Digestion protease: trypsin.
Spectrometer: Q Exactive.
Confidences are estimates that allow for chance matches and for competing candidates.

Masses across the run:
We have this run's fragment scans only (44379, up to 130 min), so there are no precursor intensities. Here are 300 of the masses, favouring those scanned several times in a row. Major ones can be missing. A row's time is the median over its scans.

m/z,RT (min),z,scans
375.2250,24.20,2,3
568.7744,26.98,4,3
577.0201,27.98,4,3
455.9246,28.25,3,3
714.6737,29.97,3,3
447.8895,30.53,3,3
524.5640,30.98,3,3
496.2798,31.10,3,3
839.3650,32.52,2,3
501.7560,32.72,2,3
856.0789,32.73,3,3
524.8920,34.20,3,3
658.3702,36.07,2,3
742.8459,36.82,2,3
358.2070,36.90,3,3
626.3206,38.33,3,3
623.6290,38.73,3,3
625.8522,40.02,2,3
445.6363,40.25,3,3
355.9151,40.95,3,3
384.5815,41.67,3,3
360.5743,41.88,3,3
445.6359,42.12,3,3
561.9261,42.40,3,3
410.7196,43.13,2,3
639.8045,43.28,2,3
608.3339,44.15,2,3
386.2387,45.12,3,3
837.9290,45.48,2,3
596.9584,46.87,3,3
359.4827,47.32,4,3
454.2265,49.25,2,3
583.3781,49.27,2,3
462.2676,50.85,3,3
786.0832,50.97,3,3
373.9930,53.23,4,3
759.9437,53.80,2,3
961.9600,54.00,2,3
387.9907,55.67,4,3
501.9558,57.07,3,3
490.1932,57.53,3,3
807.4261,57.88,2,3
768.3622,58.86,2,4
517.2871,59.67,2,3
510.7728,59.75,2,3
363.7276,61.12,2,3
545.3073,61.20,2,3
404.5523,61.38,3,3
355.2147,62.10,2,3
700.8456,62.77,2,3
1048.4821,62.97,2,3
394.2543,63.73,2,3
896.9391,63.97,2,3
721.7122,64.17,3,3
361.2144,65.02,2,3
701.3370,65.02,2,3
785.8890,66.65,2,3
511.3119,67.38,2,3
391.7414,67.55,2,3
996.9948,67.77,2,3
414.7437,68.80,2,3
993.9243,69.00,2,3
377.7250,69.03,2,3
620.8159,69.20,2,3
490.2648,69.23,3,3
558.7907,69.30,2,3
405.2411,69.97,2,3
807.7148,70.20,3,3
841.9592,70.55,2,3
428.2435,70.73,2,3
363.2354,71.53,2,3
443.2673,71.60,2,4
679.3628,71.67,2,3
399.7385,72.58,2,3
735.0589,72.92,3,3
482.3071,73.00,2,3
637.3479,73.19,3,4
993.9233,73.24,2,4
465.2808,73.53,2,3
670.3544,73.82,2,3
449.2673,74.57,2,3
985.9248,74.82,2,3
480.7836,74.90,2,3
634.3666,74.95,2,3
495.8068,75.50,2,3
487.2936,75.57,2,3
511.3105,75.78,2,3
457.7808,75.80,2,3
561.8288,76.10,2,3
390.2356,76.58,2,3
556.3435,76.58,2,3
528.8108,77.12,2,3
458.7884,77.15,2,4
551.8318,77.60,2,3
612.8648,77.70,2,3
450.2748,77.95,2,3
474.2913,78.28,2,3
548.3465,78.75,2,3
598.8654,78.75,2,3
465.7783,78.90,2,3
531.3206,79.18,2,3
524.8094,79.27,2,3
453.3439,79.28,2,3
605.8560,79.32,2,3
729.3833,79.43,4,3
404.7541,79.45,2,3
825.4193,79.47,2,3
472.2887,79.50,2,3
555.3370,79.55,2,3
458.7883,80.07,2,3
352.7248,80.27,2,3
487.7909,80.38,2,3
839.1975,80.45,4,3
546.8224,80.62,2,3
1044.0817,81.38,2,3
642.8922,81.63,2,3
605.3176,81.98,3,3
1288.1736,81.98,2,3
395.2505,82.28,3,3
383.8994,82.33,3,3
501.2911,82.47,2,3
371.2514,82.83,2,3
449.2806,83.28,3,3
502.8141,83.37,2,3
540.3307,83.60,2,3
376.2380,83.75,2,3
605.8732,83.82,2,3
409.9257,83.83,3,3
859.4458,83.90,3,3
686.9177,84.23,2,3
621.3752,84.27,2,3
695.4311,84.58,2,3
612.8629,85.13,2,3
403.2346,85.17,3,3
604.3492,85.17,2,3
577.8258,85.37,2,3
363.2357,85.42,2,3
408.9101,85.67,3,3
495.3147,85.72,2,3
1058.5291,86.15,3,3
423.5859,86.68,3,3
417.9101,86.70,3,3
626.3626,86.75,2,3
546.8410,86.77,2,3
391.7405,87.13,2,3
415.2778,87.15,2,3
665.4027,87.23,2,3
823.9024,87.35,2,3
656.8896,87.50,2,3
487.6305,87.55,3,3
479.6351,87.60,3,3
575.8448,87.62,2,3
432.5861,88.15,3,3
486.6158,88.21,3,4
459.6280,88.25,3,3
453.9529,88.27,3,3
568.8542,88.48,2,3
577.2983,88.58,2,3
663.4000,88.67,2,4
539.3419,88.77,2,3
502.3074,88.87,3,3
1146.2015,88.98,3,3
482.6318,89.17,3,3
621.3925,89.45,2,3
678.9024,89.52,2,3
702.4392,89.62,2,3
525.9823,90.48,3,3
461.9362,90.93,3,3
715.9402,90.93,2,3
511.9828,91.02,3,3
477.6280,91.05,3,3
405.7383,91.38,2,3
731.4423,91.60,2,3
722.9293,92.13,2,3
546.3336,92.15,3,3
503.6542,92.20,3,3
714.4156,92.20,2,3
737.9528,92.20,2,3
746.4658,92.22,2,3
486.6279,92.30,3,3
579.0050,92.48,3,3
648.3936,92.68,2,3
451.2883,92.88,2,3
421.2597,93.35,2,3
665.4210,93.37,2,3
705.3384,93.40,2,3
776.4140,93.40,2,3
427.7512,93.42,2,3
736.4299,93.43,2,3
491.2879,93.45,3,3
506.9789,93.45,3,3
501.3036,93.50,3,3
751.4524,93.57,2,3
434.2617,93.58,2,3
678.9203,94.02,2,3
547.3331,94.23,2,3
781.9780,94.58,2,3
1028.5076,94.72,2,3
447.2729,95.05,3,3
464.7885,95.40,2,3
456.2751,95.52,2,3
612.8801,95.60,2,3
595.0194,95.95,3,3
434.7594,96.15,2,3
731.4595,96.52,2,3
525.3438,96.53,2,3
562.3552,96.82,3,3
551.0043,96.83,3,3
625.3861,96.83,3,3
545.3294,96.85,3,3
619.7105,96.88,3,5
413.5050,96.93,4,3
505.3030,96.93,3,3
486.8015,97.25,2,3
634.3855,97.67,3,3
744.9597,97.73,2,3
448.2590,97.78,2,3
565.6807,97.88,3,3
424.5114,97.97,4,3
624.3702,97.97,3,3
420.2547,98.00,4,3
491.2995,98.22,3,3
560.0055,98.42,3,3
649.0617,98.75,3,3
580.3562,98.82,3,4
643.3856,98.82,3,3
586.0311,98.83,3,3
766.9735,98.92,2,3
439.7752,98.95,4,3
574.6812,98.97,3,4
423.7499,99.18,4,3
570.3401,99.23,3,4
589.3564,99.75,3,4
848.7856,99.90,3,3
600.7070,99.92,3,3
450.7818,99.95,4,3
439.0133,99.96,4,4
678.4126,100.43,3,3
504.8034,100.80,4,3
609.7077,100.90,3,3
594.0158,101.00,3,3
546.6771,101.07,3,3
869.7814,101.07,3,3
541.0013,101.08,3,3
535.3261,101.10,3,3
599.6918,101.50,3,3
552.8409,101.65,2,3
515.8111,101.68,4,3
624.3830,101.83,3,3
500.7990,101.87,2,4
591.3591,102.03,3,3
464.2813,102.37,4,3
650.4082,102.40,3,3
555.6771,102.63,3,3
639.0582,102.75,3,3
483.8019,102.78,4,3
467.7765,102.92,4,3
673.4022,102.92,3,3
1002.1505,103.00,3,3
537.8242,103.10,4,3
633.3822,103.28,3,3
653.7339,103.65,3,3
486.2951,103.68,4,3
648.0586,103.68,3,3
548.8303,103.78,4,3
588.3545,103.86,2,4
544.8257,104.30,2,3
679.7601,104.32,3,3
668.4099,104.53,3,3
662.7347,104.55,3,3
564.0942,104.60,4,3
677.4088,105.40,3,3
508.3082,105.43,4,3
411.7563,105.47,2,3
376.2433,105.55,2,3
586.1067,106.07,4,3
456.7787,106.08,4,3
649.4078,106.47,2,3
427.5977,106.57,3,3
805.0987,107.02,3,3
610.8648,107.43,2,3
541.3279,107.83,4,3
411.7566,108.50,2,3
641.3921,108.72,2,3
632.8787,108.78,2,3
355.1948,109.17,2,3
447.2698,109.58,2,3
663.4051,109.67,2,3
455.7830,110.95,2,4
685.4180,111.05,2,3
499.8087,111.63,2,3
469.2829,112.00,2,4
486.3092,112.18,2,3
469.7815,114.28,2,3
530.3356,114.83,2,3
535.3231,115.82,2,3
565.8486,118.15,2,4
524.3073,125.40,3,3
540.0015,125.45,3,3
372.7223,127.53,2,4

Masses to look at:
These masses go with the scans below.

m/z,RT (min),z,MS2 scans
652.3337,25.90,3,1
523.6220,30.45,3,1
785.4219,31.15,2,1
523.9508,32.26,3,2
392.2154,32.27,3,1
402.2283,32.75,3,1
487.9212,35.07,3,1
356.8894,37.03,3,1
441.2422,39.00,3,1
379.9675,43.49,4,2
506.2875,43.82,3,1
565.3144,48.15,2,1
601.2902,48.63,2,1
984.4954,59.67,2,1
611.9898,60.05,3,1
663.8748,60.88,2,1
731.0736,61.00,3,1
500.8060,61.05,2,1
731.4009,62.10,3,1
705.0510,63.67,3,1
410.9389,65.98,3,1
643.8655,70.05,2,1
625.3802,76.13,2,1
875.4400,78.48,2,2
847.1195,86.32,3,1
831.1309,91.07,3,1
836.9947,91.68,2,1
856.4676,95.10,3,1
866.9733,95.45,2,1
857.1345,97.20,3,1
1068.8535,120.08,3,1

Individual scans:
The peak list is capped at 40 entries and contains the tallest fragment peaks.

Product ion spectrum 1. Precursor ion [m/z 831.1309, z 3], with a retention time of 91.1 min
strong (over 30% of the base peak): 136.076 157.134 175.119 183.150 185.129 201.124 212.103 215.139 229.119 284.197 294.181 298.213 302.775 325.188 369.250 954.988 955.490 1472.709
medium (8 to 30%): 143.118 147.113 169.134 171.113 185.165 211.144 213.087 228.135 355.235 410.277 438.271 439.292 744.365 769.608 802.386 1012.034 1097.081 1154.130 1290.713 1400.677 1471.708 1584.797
Candidate sequences:
  AILAVLPNLIAGKDVAEGTGYEFK isolated at M+2 - 75%
  AILAVLPN(+0.98)LIAGKDVAEGTGYEFK isolated at M+1 - 15%
The extra dalton could be deamidation or an isotope peak.
Assigned peaks for the first candidate:
y1 +K	147.11
y2 +F	294.18
y6	744.37
y13	1400.68
y14 +A	1471.71
y15 +I	1584.80
y18(2+) +PNL	954.99
b2 +AI	185.13
b3 +L	298.21
b4 +A	369.25
a2	157.13
internal LAV	284.20
internal LPN	325.19
internal LIAG	355.24
internal LPNL	438.27
imm(Y)	136.08
y18(2+) isotope	955.49
y14 isotope	1472.71

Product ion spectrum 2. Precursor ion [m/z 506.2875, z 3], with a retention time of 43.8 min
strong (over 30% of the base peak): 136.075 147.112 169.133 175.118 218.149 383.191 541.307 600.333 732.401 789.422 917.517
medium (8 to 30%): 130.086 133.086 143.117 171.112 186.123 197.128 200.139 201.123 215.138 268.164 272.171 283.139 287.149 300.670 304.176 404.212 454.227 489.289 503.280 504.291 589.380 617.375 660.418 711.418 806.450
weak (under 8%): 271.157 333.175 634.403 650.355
Candidate sequences:
  FRVTLDGKPVADAK - 99%
Assigned peaks:
y1 +K	147.11
y2 +A	218.15
y3 +D	333.18
y4 +A	404.21
y5 +V	503.28
y6 +P	600.33
y6(2+)	300.67
b2 +FR	304.18
b4 +VT	504.29
b5 +L	617.38
b6 +D	732.40
b7 +G	789.42
b8 +K	917.52
b12(2+)	650.36
y1-NH3	130.09
y2-H2O	200.14
y2-NH3	201.12
b2-NH3	287.15
a5	589.38
internal VA-CO	143.12
internal PV-CO	169.13
internal VA	171.11
internal GK	186.12
internal PV	197.13
internal TL	215.14
internal PVA	268.16
internal PVAD	383.19
internal PVADA	454.23

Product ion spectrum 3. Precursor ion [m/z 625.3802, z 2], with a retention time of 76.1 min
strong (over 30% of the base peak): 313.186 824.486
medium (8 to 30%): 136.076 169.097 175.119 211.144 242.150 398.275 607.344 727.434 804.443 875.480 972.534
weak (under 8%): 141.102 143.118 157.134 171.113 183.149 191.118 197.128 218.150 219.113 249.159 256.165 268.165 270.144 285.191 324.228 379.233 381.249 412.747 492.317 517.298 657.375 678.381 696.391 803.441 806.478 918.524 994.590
Candidate sequences:
  AALGIPPLALDAK - 99%
Assigned peaks:
y2 +AK	218.15
y5 +ALD	517.30
y7 +PL	727.43
y8 +P	824.49
y8(2+)	412.75
y10 +GI	994.59
b3 +AAL	256.17
b4 +G	313.19
y8-H2O	806.48
a4	285.19
internal LG-CO	143.12
internal LG	171.11
internal IP-CO	183.15
internal IP	211.14
internal ALG	242.15
internal GIP	268.17
internal PPLA	379.23
internal LGIP	381.25
internal PPLAL	492.32
internal PPLALD	607.34

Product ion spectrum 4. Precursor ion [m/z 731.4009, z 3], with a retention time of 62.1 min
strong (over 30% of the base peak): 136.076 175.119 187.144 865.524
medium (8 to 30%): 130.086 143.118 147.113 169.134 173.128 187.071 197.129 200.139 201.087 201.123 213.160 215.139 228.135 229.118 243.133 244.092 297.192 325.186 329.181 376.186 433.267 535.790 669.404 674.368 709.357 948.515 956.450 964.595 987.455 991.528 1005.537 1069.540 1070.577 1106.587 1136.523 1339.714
Candidate sequences:
  GM(+15.99)PVKNTGAN(+0.98)IQVPVGPAVLGR - 35%
  GM(+15.99)PVKN(+0.98)TGANIQVPVGPAVLGR - 20%
  none of these - 45%
Assigned peaks for the first candidate:
y1 +R	175.12
y7	669.40
y9 +PV	865.52
y9(2+)	433.27
y10 +V	964.60
b10	987.46
internal GAN(+0.98)	244.09
internal QVP	325.19

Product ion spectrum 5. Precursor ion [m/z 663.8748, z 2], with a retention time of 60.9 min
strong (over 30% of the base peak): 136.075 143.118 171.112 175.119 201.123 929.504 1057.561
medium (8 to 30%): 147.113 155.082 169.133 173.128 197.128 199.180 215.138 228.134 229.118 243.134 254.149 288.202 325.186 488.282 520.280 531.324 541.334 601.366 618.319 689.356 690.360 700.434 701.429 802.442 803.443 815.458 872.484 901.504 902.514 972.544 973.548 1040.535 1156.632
Candidate sequences:
  AVVQGGDVIEALR - 99%
Assigned peaks:
y1 +R	175.12
y2 +L	288.20
y4 +EA	488.28
y5 +I	601.37
y6 +V	700.43
y7 +D	815.46
y8 +G	872.48
y9 +G	929.50
y10 +Q	1057.56
y11 +V	1156.63
b2 +AV	171.11
y10-NH3	1040.54
y10-H2O(2+)	520.28
a2	143.12
internal IE-CO	215.14
internal VQ	228.13
internal IE	243.13

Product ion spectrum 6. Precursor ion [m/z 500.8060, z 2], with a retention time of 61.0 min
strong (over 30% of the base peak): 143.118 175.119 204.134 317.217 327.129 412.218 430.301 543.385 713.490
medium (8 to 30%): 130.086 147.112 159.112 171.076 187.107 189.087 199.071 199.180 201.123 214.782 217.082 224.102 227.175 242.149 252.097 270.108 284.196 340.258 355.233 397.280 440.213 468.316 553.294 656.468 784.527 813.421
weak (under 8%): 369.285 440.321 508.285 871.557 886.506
Candidate sequences:
  ESAGIILLGK - 99%
Assigned peaks:
y1 +K	147.11
y2 +G	204.13
y3 +L	317.22
y4 +L	430.30
y5 +I	543.39
y6 +I	656.47
y7 +G	713.49
y8 +A	784.53
y9 +S	871.56
b2 +ES	217.08
y1-NH3	130.09
y2-NH3	187.11
b2-H2O	199.07
b3-H2O	270.11
b4-H2O	327.13
b5-H2O	440.21
b6-H2O	553.29
a2	189.09
internal II-CO	199.18
internal II	227.18
internal AGI	242.15
internal GII	284.20
internal IIL	340.26
internal AGII	355.23
internal GIIL	397.28

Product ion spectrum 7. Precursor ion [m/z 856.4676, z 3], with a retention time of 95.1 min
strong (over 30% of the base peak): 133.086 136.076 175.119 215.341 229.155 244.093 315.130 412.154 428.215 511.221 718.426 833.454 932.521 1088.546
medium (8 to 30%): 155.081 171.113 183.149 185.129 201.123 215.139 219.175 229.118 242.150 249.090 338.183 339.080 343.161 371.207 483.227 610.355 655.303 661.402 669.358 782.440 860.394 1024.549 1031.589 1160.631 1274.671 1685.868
Candidate sequences:
  NEAIIAGLVPASGVNEVVDGPLLYR isolated at M+1 - 99%
Assigned peaks:
y1 +R	175.12
y2 +Y	338.18
y5 +PLL	661.40
y6 +G	718.43
y7 +D	833.45
y8 +V	932.52
y9 +V	1031.59
y10 +E	1160.63
y11 +N	1274.67
b2 +NE	244.09
b3 +A	315.13
b4 +I	428.22
b7 +IAG	669.36
b8 +L	782.44
internal GP	155.08
internal GL	171.11
internal AI	185.13
internal EV-CO	201.12
internal EV	229.12
internal IAG	242.15
internal VNE	343.16
imm(Y)	136.08

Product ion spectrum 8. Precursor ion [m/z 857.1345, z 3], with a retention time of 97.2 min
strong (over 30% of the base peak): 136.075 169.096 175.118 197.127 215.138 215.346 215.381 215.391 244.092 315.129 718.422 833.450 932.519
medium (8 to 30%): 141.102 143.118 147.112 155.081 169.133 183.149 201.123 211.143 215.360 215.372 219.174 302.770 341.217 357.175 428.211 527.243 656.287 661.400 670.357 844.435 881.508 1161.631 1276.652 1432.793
Candidate sequences:
  NEAIIAGLVPASGVN(+0.98)EVVDGPLLYR isolated at M+2 - 60%
  NEAIIAGLVPASGVNEVVDGPLLYR isolated at M+3 - 30%
The extra dalton could be deamidation or an isotope peak.
Assigned peaks for the first candidate:
y1 +R	175.12
y5	661.40
y6 +G	718.42
y7 +D	833.45
y8 +V	932.52
b2 +NE	244.09
b3 +A	315.13
b4 +I	428.21
b9	881.51
internal PA-CO	141.10
internal GP	155.08
internal PA	169.10
internal VP-CO	169.13
internal PL-CO	183.15
internal VP	197.13
internal PL	211.14
internal AGLV	341.22
internal PASGVN(+0.98)	527.24
imm(Y)	136.08

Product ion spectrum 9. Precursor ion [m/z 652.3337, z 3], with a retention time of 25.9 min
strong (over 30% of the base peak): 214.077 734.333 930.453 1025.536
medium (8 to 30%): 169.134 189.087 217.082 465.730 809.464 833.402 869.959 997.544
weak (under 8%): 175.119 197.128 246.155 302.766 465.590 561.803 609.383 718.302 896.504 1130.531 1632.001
Candidate sequences:
  SEAGRKPVAEPVTEEEAR - 90%
Assigned peaks:
y1 +R	175.12
y2 +A	246.16
y6	734.33
y7 +V	833.40
y8 +P	930.45
y8(2+)	465.73
y10 +AE	1130.53
y16(2+)	869.96
b2 +SE	217.08
b9	896.50
b10 +E	1025.54
b11(2+) +P	561.80
a2	189.09
a10	997.54
internal PV-CO	169.13
internal PV	197.13

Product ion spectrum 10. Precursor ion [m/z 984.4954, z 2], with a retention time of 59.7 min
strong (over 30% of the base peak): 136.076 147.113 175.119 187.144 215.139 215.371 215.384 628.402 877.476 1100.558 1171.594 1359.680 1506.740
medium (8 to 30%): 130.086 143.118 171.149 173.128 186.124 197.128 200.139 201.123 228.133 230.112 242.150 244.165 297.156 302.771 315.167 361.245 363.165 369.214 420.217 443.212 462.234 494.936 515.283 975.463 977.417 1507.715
Candidate sequences:
  FSQVFSTADDNQPAVTIK - 90%
Assigned peaks:
y1 +K	147.11
y3 +TI	361.25
y6 +PAV	628.40
y10	1100.56
y11 +A	1171.59
y13 +ST	1359.68
y14 +F	1506.74
b3 +FSQ	363.17
b4 +V	462.23
y1-NH3	130.09
internal QPA	297.16
internal SQV	315.17
internal PAVT	369.21

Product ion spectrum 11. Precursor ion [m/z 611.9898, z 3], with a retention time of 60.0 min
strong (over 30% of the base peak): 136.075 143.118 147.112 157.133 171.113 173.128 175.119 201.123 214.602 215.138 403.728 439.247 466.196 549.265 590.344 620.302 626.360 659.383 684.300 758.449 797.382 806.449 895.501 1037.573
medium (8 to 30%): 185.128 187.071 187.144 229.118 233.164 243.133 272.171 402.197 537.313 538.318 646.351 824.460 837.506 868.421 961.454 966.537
Candidate sequences:
  RIINEPTAAALAFGM(+15.99)DK - 99%
Assigned peaks:
y1 +K	147.11
y4 +GM(+15.99)D	466.20
y6 +AF	684.30
y7 +L	797.38
y8 +A	868.42
b5	626.36
b7 +PT	824.46
b8 +A	895.50
b9 +A	966.54
b10 +A	1037.57
y4-CH4SO	402.20
y5-CH4SO	549.27
y6-CH4SO	620.30
b7-H2O	806.45
b7-H2O(2+)	403.73
b8-H2O(2+)	439.25

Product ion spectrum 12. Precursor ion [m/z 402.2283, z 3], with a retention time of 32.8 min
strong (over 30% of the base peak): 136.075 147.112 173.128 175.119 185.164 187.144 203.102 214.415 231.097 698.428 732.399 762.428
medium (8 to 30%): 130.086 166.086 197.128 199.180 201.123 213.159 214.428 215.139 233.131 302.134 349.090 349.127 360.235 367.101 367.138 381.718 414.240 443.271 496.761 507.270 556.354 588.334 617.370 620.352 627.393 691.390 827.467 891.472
Candidate sequences:
  VLTEAAIM(+15.99)GKR - 99%
Assigned peaks:
y1 +R	175.12
y3 +GK	360.24
y4 +M(+15.99)	507.27
y5 +I	620.35
y6 +A	691.39
y7 +A	762.43
y7(2+)	381.72
y8 +E	891.47
y9(2+) +T	496.76
b2 +VL	213.16
y4-CH4SO	443.27
y5-CH4SO	556.35
y6-CH4SO	627.39
y7-CH4SO	698.43
y8-CH4SO	827.47
a2	185.16
internal TEA	302.13

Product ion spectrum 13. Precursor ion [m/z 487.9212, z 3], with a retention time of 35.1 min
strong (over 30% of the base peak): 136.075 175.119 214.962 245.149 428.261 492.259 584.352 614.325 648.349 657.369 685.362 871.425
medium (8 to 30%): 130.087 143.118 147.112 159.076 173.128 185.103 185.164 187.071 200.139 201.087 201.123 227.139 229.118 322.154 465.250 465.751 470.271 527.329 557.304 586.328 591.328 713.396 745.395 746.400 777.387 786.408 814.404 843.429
Candidate sequences:
  RALESGAEGVGLM(+15.99)R - 99%
Assigned peaks:
y1 +R	175.12
y2 +M(+15.99)	322.15
y4 +GL	492.26
y5 +V	591.33
y6 +G	648.35
y7 +E	777.39
b4	470.27
b5 +S	557.30
b6 +G	614.33
b7 +A	685.36
b8 +E	814.40
b9 +G	871.43
y4-CH4SO	428.26
y5-CH4SO	527.33
y6-CH4SO	584.35
y7-CH4SO	713.40
a6	586.33
a7	657.37
a8	786.41
a9	843.43
internal EG-CO	159.08
internal EG	187.07
internal AE	201.09

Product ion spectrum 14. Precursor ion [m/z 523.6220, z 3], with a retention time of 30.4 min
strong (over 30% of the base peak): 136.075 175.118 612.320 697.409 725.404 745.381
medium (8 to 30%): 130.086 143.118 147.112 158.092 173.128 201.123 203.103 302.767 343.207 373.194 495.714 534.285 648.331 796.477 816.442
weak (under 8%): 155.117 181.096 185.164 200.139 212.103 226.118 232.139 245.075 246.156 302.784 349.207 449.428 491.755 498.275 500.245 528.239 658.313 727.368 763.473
Candidate sequences:
  ARAGAANIVPNSTGAAK - 90%
Assigned peaks:
y1 +K	147.11
y6	534.29
y7 +N	648.33
y8 +P	745.38
y8(2+)	373.19
b6	498.28
b7 +N	612.32
b8 +I	725.40
y1-NH3	130.09
y2-H2O	200.14
y2-NH3	201.12
y8-H2O	727.37
a8	697.41
internal PN	212.10
internal PNSTGA	528.24

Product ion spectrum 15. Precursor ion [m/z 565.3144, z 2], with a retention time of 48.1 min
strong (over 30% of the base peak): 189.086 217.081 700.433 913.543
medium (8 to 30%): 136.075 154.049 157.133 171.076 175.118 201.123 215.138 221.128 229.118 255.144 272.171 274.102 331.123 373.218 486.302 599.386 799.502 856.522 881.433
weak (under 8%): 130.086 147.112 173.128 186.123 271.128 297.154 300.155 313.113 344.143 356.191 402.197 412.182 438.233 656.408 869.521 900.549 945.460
Candidate sequences:
  SEGGVTLITPR - 99%
Assigned peaks:
y1 +R	175.12
y2 +P	272.17
y3 +T	373.22
y4 +I	486.30
y5 +L	599.39
y6 +T	700.43
y7 +V	799.50
y8 +G	856.52
y9 +G	913.54
b2 +SE	217.08
b3 +G	274.10
b4 +G	331.12
y2-NH3	255.14
y3-NH3	356.19
b4-H2O	313.11
b5-H2O	412.18
a2	189.09
internal VT-CO	173.13
internal VT	201.12
internal TL	215.14

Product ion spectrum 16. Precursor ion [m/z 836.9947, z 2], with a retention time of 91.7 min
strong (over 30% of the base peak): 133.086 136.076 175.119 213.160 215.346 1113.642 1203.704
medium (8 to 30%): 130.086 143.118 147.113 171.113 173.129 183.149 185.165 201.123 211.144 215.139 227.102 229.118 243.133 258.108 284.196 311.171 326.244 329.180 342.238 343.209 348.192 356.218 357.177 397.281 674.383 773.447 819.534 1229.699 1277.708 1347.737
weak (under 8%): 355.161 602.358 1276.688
Candidate sequences:
  LVIAYPLYNLGIPAR - 85%
  none of these - 15%
Assigned peaks:
y1 +R	175.12
y3 +PA	343.21
y10	1113.64
y12 +AY	1347.74
b2 +LV	213.16
b3 +I	326.24
b4 +A	397.28
a2	185.17
internal VIA	284.20
internal IAY	348.19
imm(Y)	136.08

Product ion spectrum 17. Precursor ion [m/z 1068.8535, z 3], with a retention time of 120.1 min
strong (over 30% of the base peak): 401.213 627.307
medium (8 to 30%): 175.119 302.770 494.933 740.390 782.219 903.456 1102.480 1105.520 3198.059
Candidate sequences:
  ALEGDTSEIGEPAIM(+15.99)ALAEALDSYIPEPER isolated at M+1 - 45%
  ALEGDTSEIGEP(+15.99)AIMALAEALDSYIPEPER isolated at M+1 - 10%
  none of these - 45%
The site of the modification is ambiguous.
Assigned peaks for the first candidate:
y1 +R	175.12
y3 +PE	401.21
y5 +PE	627.31
y6 +I	740.39
y7 +Y	903.46
y9 +DS	1105.52
b11	1102.48

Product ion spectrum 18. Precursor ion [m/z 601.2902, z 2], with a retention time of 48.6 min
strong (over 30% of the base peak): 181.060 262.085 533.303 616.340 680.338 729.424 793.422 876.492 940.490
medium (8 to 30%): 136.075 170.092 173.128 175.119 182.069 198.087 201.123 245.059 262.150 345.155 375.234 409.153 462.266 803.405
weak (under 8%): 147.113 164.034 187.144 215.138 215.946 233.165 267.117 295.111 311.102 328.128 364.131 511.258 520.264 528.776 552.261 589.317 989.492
Candidate sequences:
  NM(+15.99)FLM(+15.99)ASISR - 99%
Assigned peaks:
y1 +R	175.12
y2 +S	262.15
y3 +I	375.23
y4 +S	462.27
y5 +A	533.30
y6 +M(+15.99)	680.34
y7 +L	793.42
y8 +F	940.49
b2 +NM(+15.99)	262.09
b3 +F	409.15
y6-CH4SO	616.34
y7-CH4SO	729.42
y8-CH4SO	876.49
b2-CH4SO	198.09
b2-NH3	245.06
b3-CH4SO	345.16
internal SI-CO	173.13
internal SI	201.12
internal M(+15.99)F-CO	267.12
internal M(+15.99)F	295.11

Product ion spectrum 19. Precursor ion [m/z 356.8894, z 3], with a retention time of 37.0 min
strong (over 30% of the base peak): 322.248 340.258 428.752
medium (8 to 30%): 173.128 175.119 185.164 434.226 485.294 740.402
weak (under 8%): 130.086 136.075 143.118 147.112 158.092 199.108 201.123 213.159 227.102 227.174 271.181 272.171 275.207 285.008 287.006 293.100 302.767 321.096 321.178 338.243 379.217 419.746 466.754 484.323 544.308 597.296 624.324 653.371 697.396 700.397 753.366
Candidate sequences:
  VIVSQ(+0.98)RIPR - 98%
Assigned peaks:
y1 +R	175.12
y2 +P	272.17
y4(2+) +RI	271.18
y6(2+) +SQ(+0.98)	379.22
y7(2+) +V	428.75
y8(2+) +I	485.29
b2 +VI	213.16
y1-NH3	158.09
y5-NH3	653.37
y6-NH3	740.40
y7-H2O(2+)	419.75
a2	185.16

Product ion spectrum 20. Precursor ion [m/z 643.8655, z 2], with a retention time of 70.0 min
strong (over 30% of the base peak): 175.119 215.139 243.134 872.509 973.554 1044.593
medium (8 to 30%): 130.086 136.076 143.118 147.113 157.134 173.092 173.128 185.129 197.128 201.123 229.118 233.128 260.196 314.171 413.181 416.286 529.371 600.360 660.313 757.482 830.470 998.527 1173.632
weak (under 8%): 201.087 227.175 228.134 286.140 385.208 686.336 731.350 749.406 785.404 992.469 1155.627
Candidate sequences:
  LEATDIDLGVLK - 99%
Assigned peaks:
y1 +K	147.11
y2 +L	260.20
y4 +GV	416.29
y5 +L	529.37
y7 +ID	757.48
y8 +D	872.51
y9 +T	973.55
y10 +A	1044.59
y11 +E	1173.63
b2 +LE	243.13
b3 +A	314.17
y1-NH3	130.09
y11-H2O	1155.63
a2	215.14
internal AT	173.09
internal EA	201.09
internal DI-CO	201.12
internal DI	229.12
internal DLG	286.14
internal DLGV	385.21

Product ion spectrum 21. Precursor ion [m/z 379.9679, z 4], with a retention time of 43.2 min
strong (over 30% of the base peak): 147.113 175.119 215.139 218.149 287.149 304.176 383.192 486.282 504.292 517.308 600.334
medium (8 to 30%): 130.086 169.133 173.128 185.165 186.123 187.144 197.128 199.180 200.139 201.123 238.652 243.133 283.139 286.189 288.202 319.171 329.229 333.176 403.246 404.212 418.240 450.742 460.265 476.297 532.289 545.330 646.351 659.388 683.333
Same neutral mass as scan 2, in a different charge state. Recurring here: scan 2's b2, b4, y1, y2, y3, y4 and y6.
Candidate sequences:
  FRVTLDGKPVADAK - 99%
Assigned peaks:
y1 +K	147.11
y2 +A	218.15
y3 +D	333.18
y4 +A	404.21
y6 +PV	600.33
y9(2+) +DGK	450.74
b2 +FR	304.18
b3 +V	403.25
b4 +T	504.29
y1-NH3	130.09
y2-H2O	200.14
y2-NH3	201.12
b2-NH3	287.15
b4-H2O	486.28
a4	476.30
internal PV-CO	169.13
internal GK	186.12
internal TL-CO	187.14
internal PV	197.13
internal TL	215.14
internal PVAD	383.19

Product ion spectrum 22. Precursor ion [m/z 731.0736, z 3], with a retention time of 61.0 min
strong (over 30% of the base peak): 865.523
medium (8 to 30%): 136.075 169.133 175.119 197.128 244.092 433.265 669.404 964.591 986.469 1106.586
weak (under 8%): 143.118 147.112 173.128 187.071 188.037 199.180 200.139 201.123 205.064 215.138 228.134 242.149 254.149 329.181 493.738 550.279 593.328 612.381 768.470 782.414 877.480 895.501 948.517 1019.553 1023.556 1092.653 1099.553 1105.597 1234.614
Candidate sequences:
  GM(+15.99)PVKNTGANIQVPVGPAVLGR - 90%
Assigned peaks:
y1 +R	175.12
y6	612.38
y7 +G	669.40
y8 +V	768.47
y9 +P	865.52
y9(2+)	433.27
y10 +V	964.59
y11 +Q	1092.65
b2 +GM(+15.99)	205.06
b10	986.47
b10(2+)	493.74
b11 +I	1099.55
b11(2+)	550.28
internal PV-CO	169.13
internal PV	197.13
internal NI-CO	200.14
internal NI	228.13
internal IQ	242.15
internal PVG	254.15

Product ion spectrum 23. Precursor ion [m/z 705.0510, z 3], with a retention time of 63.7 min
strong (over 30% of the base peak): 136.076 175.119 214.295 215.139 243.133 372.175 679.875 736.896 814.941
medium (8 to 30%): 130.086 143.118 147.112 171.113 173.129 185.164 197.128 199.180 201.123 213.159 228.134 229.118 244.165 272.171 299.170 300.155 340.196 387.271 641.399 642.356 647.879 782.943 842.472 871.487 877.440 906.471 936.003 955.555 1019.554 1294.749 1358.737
Candidate sequences:
  LEEIGVNPGGKLTVGM(+15.99)DLVR - 90%
Assigned peaks:
y1 +R	175.12
y3 +LV	387.27
y8	906.47
y9 +L	1019.55
y13	1358.74
y13(2+)	679.88
y14(2+) +N	736.90
y16(2+) +GV	814.94
y17(2+) +I	871.49
y18(2+) +E	936.00
b2 +LE	243.13
b3 +E	372.18
y6-CH4SO	642.36
y8-CH4SO	842.47
y9-CH4SO	955.56
y13-CH4SO	1294.75
y13-CH4SO(2+)	647.88
y16-CH4SO(2+)	782.94
a2	215.14
internal IG-CO	143.12
internal IG	171.11
internal TV-CO	173.13
internal LV-CO	185.16
internal TV	201.12
internal LV	213.16
internal DL	229.12
internal EIG	300.16
internal PGGK	340.20

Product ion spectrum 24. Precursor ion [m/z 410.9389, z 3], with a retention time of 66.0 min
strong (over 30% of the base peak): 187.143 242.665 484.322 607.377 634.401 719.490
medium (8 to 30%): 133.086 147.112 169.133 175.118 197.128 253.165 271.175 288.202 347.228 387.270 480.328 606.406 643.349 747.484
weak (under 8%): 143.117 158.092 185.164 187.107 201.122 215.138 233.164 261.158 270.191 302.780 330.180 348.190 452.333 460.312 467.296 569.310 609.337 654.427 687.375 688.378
Candidate sequences:
  IRPLPGLPVIR - 99%
Assigned peaks:
y1 +R	175.12
y2 +I	288.20
y3 +V	387.27
y4 +P	484.32
y4(2+)	242.67
y6 +GL	654.43
b2 +IR	270.19
b4 +PL	480.33
b6 +PG	634.40
b7 +L	747.48
y1-NH3	158.09
y2-NH3	271.18
y4-NH3	467.30
b2-NH3	253.17
a4	452.33
a6	606.41
a7	719.49
internal PV-CO	169.13
internal PV	197.13

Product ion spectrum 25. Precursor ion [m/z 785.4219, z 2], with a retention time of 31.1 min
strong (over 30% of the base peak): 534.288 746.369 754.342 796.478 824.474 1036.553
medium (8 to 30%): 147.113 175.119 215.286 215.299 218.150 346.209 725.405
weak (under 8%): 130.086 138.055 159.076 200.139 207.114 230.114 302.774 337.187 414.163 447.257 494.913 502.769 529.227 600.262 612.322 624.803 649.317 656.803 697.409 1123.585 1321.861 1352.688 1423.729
Relative to scan 14, the neutral mass is about 0.99 Da heavier. Recurring here: scan 14's b7, b8, y1 and y6. Moved by the same mass: that scan's y7 to 649.32, y8 to 746.37.
Candidate sequences:
  ARAGAANIVPN(+0.98)STGAAK - 99%
Assigned peaks:
y1 +K	147.11
y2 +A	218.15
y4 +GA	346.21
y5 +T	447.26
y6 +S	534.29
y7 +N(+0.98)	649.32
y8 +P	746.37
b7	612.32
b8 +I	725.41
b9 +V	824.47
b11 +PN(+0.98)	1036.55
b12 +S	1123.59
b15 +TGA	1352.69
b16 +A	1423.73
y1-NH3	130.09
y2-H2O	200.14
a8	697.41
a9	796.48
internal TG	159.08
internal TGA	230.11
internal PN(+0.98)STGA	529.23

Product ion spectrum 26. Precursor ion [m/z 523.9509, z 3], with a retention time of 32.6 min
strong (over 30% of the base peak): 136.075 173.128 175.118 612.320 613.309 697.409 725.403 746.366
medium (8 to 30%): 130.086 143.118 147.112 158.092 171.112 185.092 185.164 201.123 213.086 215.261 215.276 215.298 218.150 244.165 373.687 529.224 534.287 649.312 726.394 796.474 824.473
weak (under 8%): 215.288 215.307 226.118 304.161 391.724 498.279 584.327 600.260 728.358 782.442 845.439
The same neutral mass as scan 25, in a different charge state. Recurring here: that scan's b7, b8, b9, y1, y2, y6, y7 and y8.
Candidate sequences:
  ARAGAANIVPN(+0.98)STGAAK - 99%
Assigned peaks:
y1 +K	147.11
y2 +A	218.15
y6	534.29
y7 +N(+0.98)	649.31
y8 +P	746.37
y8(2+)	373.69
y9 +V	845.44
b6	498.28
b7 +N	612.32
b8 +I	725.40
b9 +V	824.47
y1-NH3	130.09
y2-NH3	201.12
y8-H2O	728.36
a7	584.33
a8	697.41
a9	796.47
internal PN(+0.98)-CO	185.09
internal PN(+0.98)	213.09
internal PN(+0.98)STGA	529.22

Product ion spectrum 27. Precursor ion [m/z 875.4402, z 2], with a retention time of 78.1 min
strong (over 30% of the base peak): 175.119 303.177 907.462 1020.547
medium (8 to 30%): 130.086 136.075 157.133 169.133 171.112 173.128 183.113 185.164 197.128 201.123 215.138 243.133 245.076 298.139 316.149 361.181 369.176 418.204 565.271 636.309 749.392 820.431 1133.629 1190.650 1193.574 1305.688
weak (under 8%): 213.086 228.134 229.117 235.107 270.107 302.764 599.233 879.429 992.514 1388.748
Candidate sequences:
  LSDEN(+0.98)GIISALAFDQR - 99%
Assigned peaks:
y1 +R	175.12
y2 +Q	303.18
y3 +D	418.20
y4 +F	565.27
y5 +A	636.31
y6 +L	749.39
y7 +A	820.43
y8 +S	907.46
y9 +I	1020.55
y10 +I	1133.63
y11 +G	1190.65
y12 +N(+0.98)	1305.69
b2 +LS	201.12
b3 +D	316.15
b2-H2O	183.11
b3-H2O	298.14
b6-H2O	599.23
a2	173.13
internal GI	171.11
internal DE	245.08

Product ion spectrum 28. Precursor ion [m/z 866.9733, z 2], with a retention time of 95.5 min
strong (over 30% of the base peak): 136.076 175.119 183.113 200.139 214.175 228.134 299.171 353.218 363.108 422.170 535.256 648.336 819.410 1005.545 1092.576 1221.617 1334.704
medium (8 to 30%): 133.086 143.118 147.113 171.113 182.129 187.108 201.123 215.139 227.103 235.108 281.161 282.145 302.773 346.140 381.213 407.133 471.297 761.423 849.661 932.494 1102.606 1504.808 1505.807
Candidate sequences:
  QVAVLESPFILLC(+57.02)DK isolated at M+1 - 99%
Assigned peaks:
y1 +K	147.11
y3 +C(+57.02)D	422.17
y4 +L	535.26
y5 +L	648.34
y6 +I	761.42
y8 +PF	1005.55
y9 +S	1092.58
y10 +E	1221.62
y11 +L	1334.70
y13 +AV	1504.81
b2 +QV	228.13
b3 +A	299.17
b3-H2O	281.16
b3-NH3	282.15
b4-NH3	381.21
a2	200.14
internal VA-CO	143.12
internal VA	171.11
internal PFIL	471.30
y13 isotope	1505.81

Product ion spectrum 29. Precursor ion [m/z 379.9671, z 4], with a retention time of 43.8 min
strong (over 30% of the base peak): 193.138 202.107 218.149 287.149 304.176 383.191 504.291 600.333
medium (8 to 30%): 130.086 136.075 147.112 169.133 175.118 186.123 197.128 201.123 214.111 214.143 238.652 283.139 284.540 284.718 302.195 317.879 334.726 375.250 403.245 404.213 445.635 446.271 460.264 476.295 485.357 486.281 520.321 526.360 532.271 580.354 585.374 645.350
Same neutral mass as scan 2, in a different charge state and at about the same time. Shared peaks include scan 2's b2, b4, y1, y2, y4 and y6.
Candidate sequences:
  FRVTLDGKPVADAK - 99%
Assigned peaks:
y1 +K	147.11
y2 +A	218.15
y4 +AD	404.21
y6 +PV	600.33
b2 +FR	304.18
b3 +V	403.25
b4 +T	504.29
y1-NH3	130.09
y2-NH3	201.12
b2-NH3	287.15
b4-H2O	486.28
a3	375.25
a4	476.30
internal PV-CO	169.13
internal GK	186.12
internal PV	197.13
internal PVAD	383.19

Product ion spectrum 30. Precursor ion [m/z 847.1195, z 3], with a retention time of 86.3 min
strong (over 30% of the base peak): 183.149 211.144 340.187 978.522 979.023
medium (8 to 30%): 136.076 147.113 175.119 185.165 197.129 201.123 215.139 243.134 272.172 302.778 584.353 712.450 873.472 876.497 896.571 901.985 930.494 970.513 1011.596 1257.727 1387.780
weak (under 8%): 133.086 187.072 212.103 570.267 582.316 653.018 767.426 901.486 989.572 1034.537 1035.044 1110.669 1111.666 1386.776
Candidate sequences:
  LEPLEPGGPN(+0.98)FEFVDAIKGGVVPR isolated at M+1 - 45%
  LEPLEPGGPNFEFVDAIKGGVVPR isolated at M+2 - 45%
The extra dalton could be deamidation or an isotope peak.
Assigned peaks for the first candidate:
y1 +R	175.12
y2 +P	272.17
y6	584.35
y7 +K	712.45
y9 +AI	896.57
y10 +D	1011.60
y11 +V	1110.67
y12 +F	1257.73
y13 +E	1386.78
y14(2+) +F	767.43
y16(2+) +PN(+0.98)	873.47
y17(2+) +G	901.99
y18(2+) +G	930.49
y19(2+) +P	979.02
b2 +LE	243.13
b3 +P	340.19
b5 +LE	582.32
y19-NH3(2+)	970.51
y20-H2O(2+)	1034.54
a2	215.14
internal PL-CO	183.15
internal DA	187.07
internal VP	197.13
internal PL	211.14
internal PGG	212.10
y20-H2O(2+) isotope	1035.04
y11 isotope	1111.67
y13 isotope	1387.78

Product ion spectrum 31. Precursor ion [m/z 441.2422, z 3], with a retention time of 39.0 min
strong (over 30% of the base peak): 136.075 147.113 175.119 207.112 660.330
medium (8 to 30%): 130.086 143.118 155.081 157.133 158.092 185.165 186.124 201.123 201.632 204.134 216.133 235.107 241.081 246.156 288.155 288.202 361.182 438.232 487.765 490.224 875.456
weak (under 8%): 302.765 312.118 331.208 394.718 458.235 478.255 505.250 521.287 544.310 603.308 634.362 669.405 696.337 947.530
Candidate sequences:
  AYLVSKGIEAN(+0.98)R - 99%
Assigned peaks:
y1 +R	175.12
y3 +AN(+0.98)	361.18
y4 +E	490.22
y5 +I	603.31
y6 +G	660.33
y7(2+) +K	394.72
y8 +S	875.46
y8(2+)	438.23
y9(2+) +V	487.77
y10(2+) +L	544.31
b2 +AY	235.11
y1-NH3	158.09
a2	207.11
internal KG	186.12
internal SK	216.13
imm(Y)	136.08

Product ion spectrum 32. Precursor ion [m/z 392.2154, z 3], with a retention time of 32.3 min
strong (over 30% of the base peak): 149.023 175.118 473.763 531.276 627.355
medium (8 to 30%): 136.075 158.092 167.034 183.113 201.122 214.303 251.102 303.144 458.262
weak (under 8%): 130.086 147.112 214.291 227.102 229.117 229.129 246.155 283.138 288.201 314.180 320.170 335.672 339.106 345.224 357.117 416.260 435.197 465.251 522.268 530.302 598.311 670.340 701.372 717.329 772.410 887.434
Candidate sequences:
  LDYRPNAVAR - 99%
Assigned peaks:
y1 +R	175.12
y2 +A	246.16
y3 +V	345.22
y4 +A	416.26
y5 +N	530.30
y6 +P	627.36
y6(2+)	314.18
y8(2+) +YR	473.76
y9(2+) +D	531.28
b2 +LD	229.12
y1-NH3	158.09
y2-NH3	229.13
y9-H2O(2+)	522.27
a2	201.12
internal PNA	283.14
internal YR	320.17
internal DYR	435.20
imm(Y)	136.08

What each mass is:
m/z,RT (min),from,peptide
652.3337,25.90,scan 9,SEAGRKPVAEPVTEEEAR
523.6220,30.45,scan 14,ARAGAANIVPNSTGAAK
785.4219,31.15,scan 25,ARAGAANIVPN(+0.98)STGAAK
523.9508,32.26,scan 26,ARAGAANIVPN(+0.98)STGAAK
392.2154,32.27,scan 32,LDYRPNAVAR
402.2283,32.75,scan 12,VLTEAAIM(+15.99)GKR
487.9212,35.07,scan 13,RALESGAEGVGLM(+15.99)R
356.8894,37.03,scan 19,VIVSQ(+0.98)RIPR
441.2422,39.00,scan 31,AYLVSKGIEAN(+0.98)R
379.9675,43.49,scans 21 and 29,FRVTLDGKPVADAK
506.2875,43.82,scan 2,FRVTLDGKPVADAK
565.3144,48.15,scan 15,SEGGVTLITPR
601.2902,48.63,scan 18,NM(+15.99)FLM(+15.99)ASISR
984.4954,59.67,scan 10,FSQVFSTADDNQPAVTIK
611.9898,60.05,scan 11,RIINEPTAAALAFGM(+15.99)DK
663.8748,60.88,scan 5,AVVQGGDVIEALR
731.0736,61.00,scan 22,GM(+15.99)PVKNTGANIQVPVGPAVLGR
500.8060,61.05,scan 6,ESAGIILLGK
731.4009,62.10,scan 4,GM(+15.99)PVKNTGAN(+0.98)IQVPVGPAVLGR (only a guess)
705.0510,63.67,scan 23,LEEIGVNPGGKLTVGM(+15.99)DLVR
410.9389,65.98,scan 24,IRPLPGLPVIR
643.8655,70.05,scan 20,LEATDIDLGVLK
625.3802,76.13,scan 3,AALGIPPLALDAK
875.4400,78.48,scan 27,LSDEN(+0.98)GIISALAFDQR
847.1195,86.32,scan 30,LEPLEPGGPN(+0.98)FEFVDAIKGGVVPR isolated at M+1 (uncertain)
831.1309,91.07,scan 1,AILAVLPNLIAGKDVAEGTGYEFK isolated at M+2 (uncertain)
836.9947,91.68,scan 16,LVIAYPLYNLGIPAR
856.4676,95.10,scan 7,NEAIIAGLVPASGVNEVVDGPLLYR isolated at M+1
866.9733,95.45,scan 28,QVAVLESPFILLC(+57.02)DK isolated at M+1
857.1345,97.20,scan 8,NEAIIAGLVPASGVN(+0.98)EVVDGPLLYR isolated at M+2 (uncertain)
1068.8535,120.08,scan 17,ALEGDTSEIGEPAIM(+15.99)ALAEALDSYIPEPER isolated at M+1 (only a guess)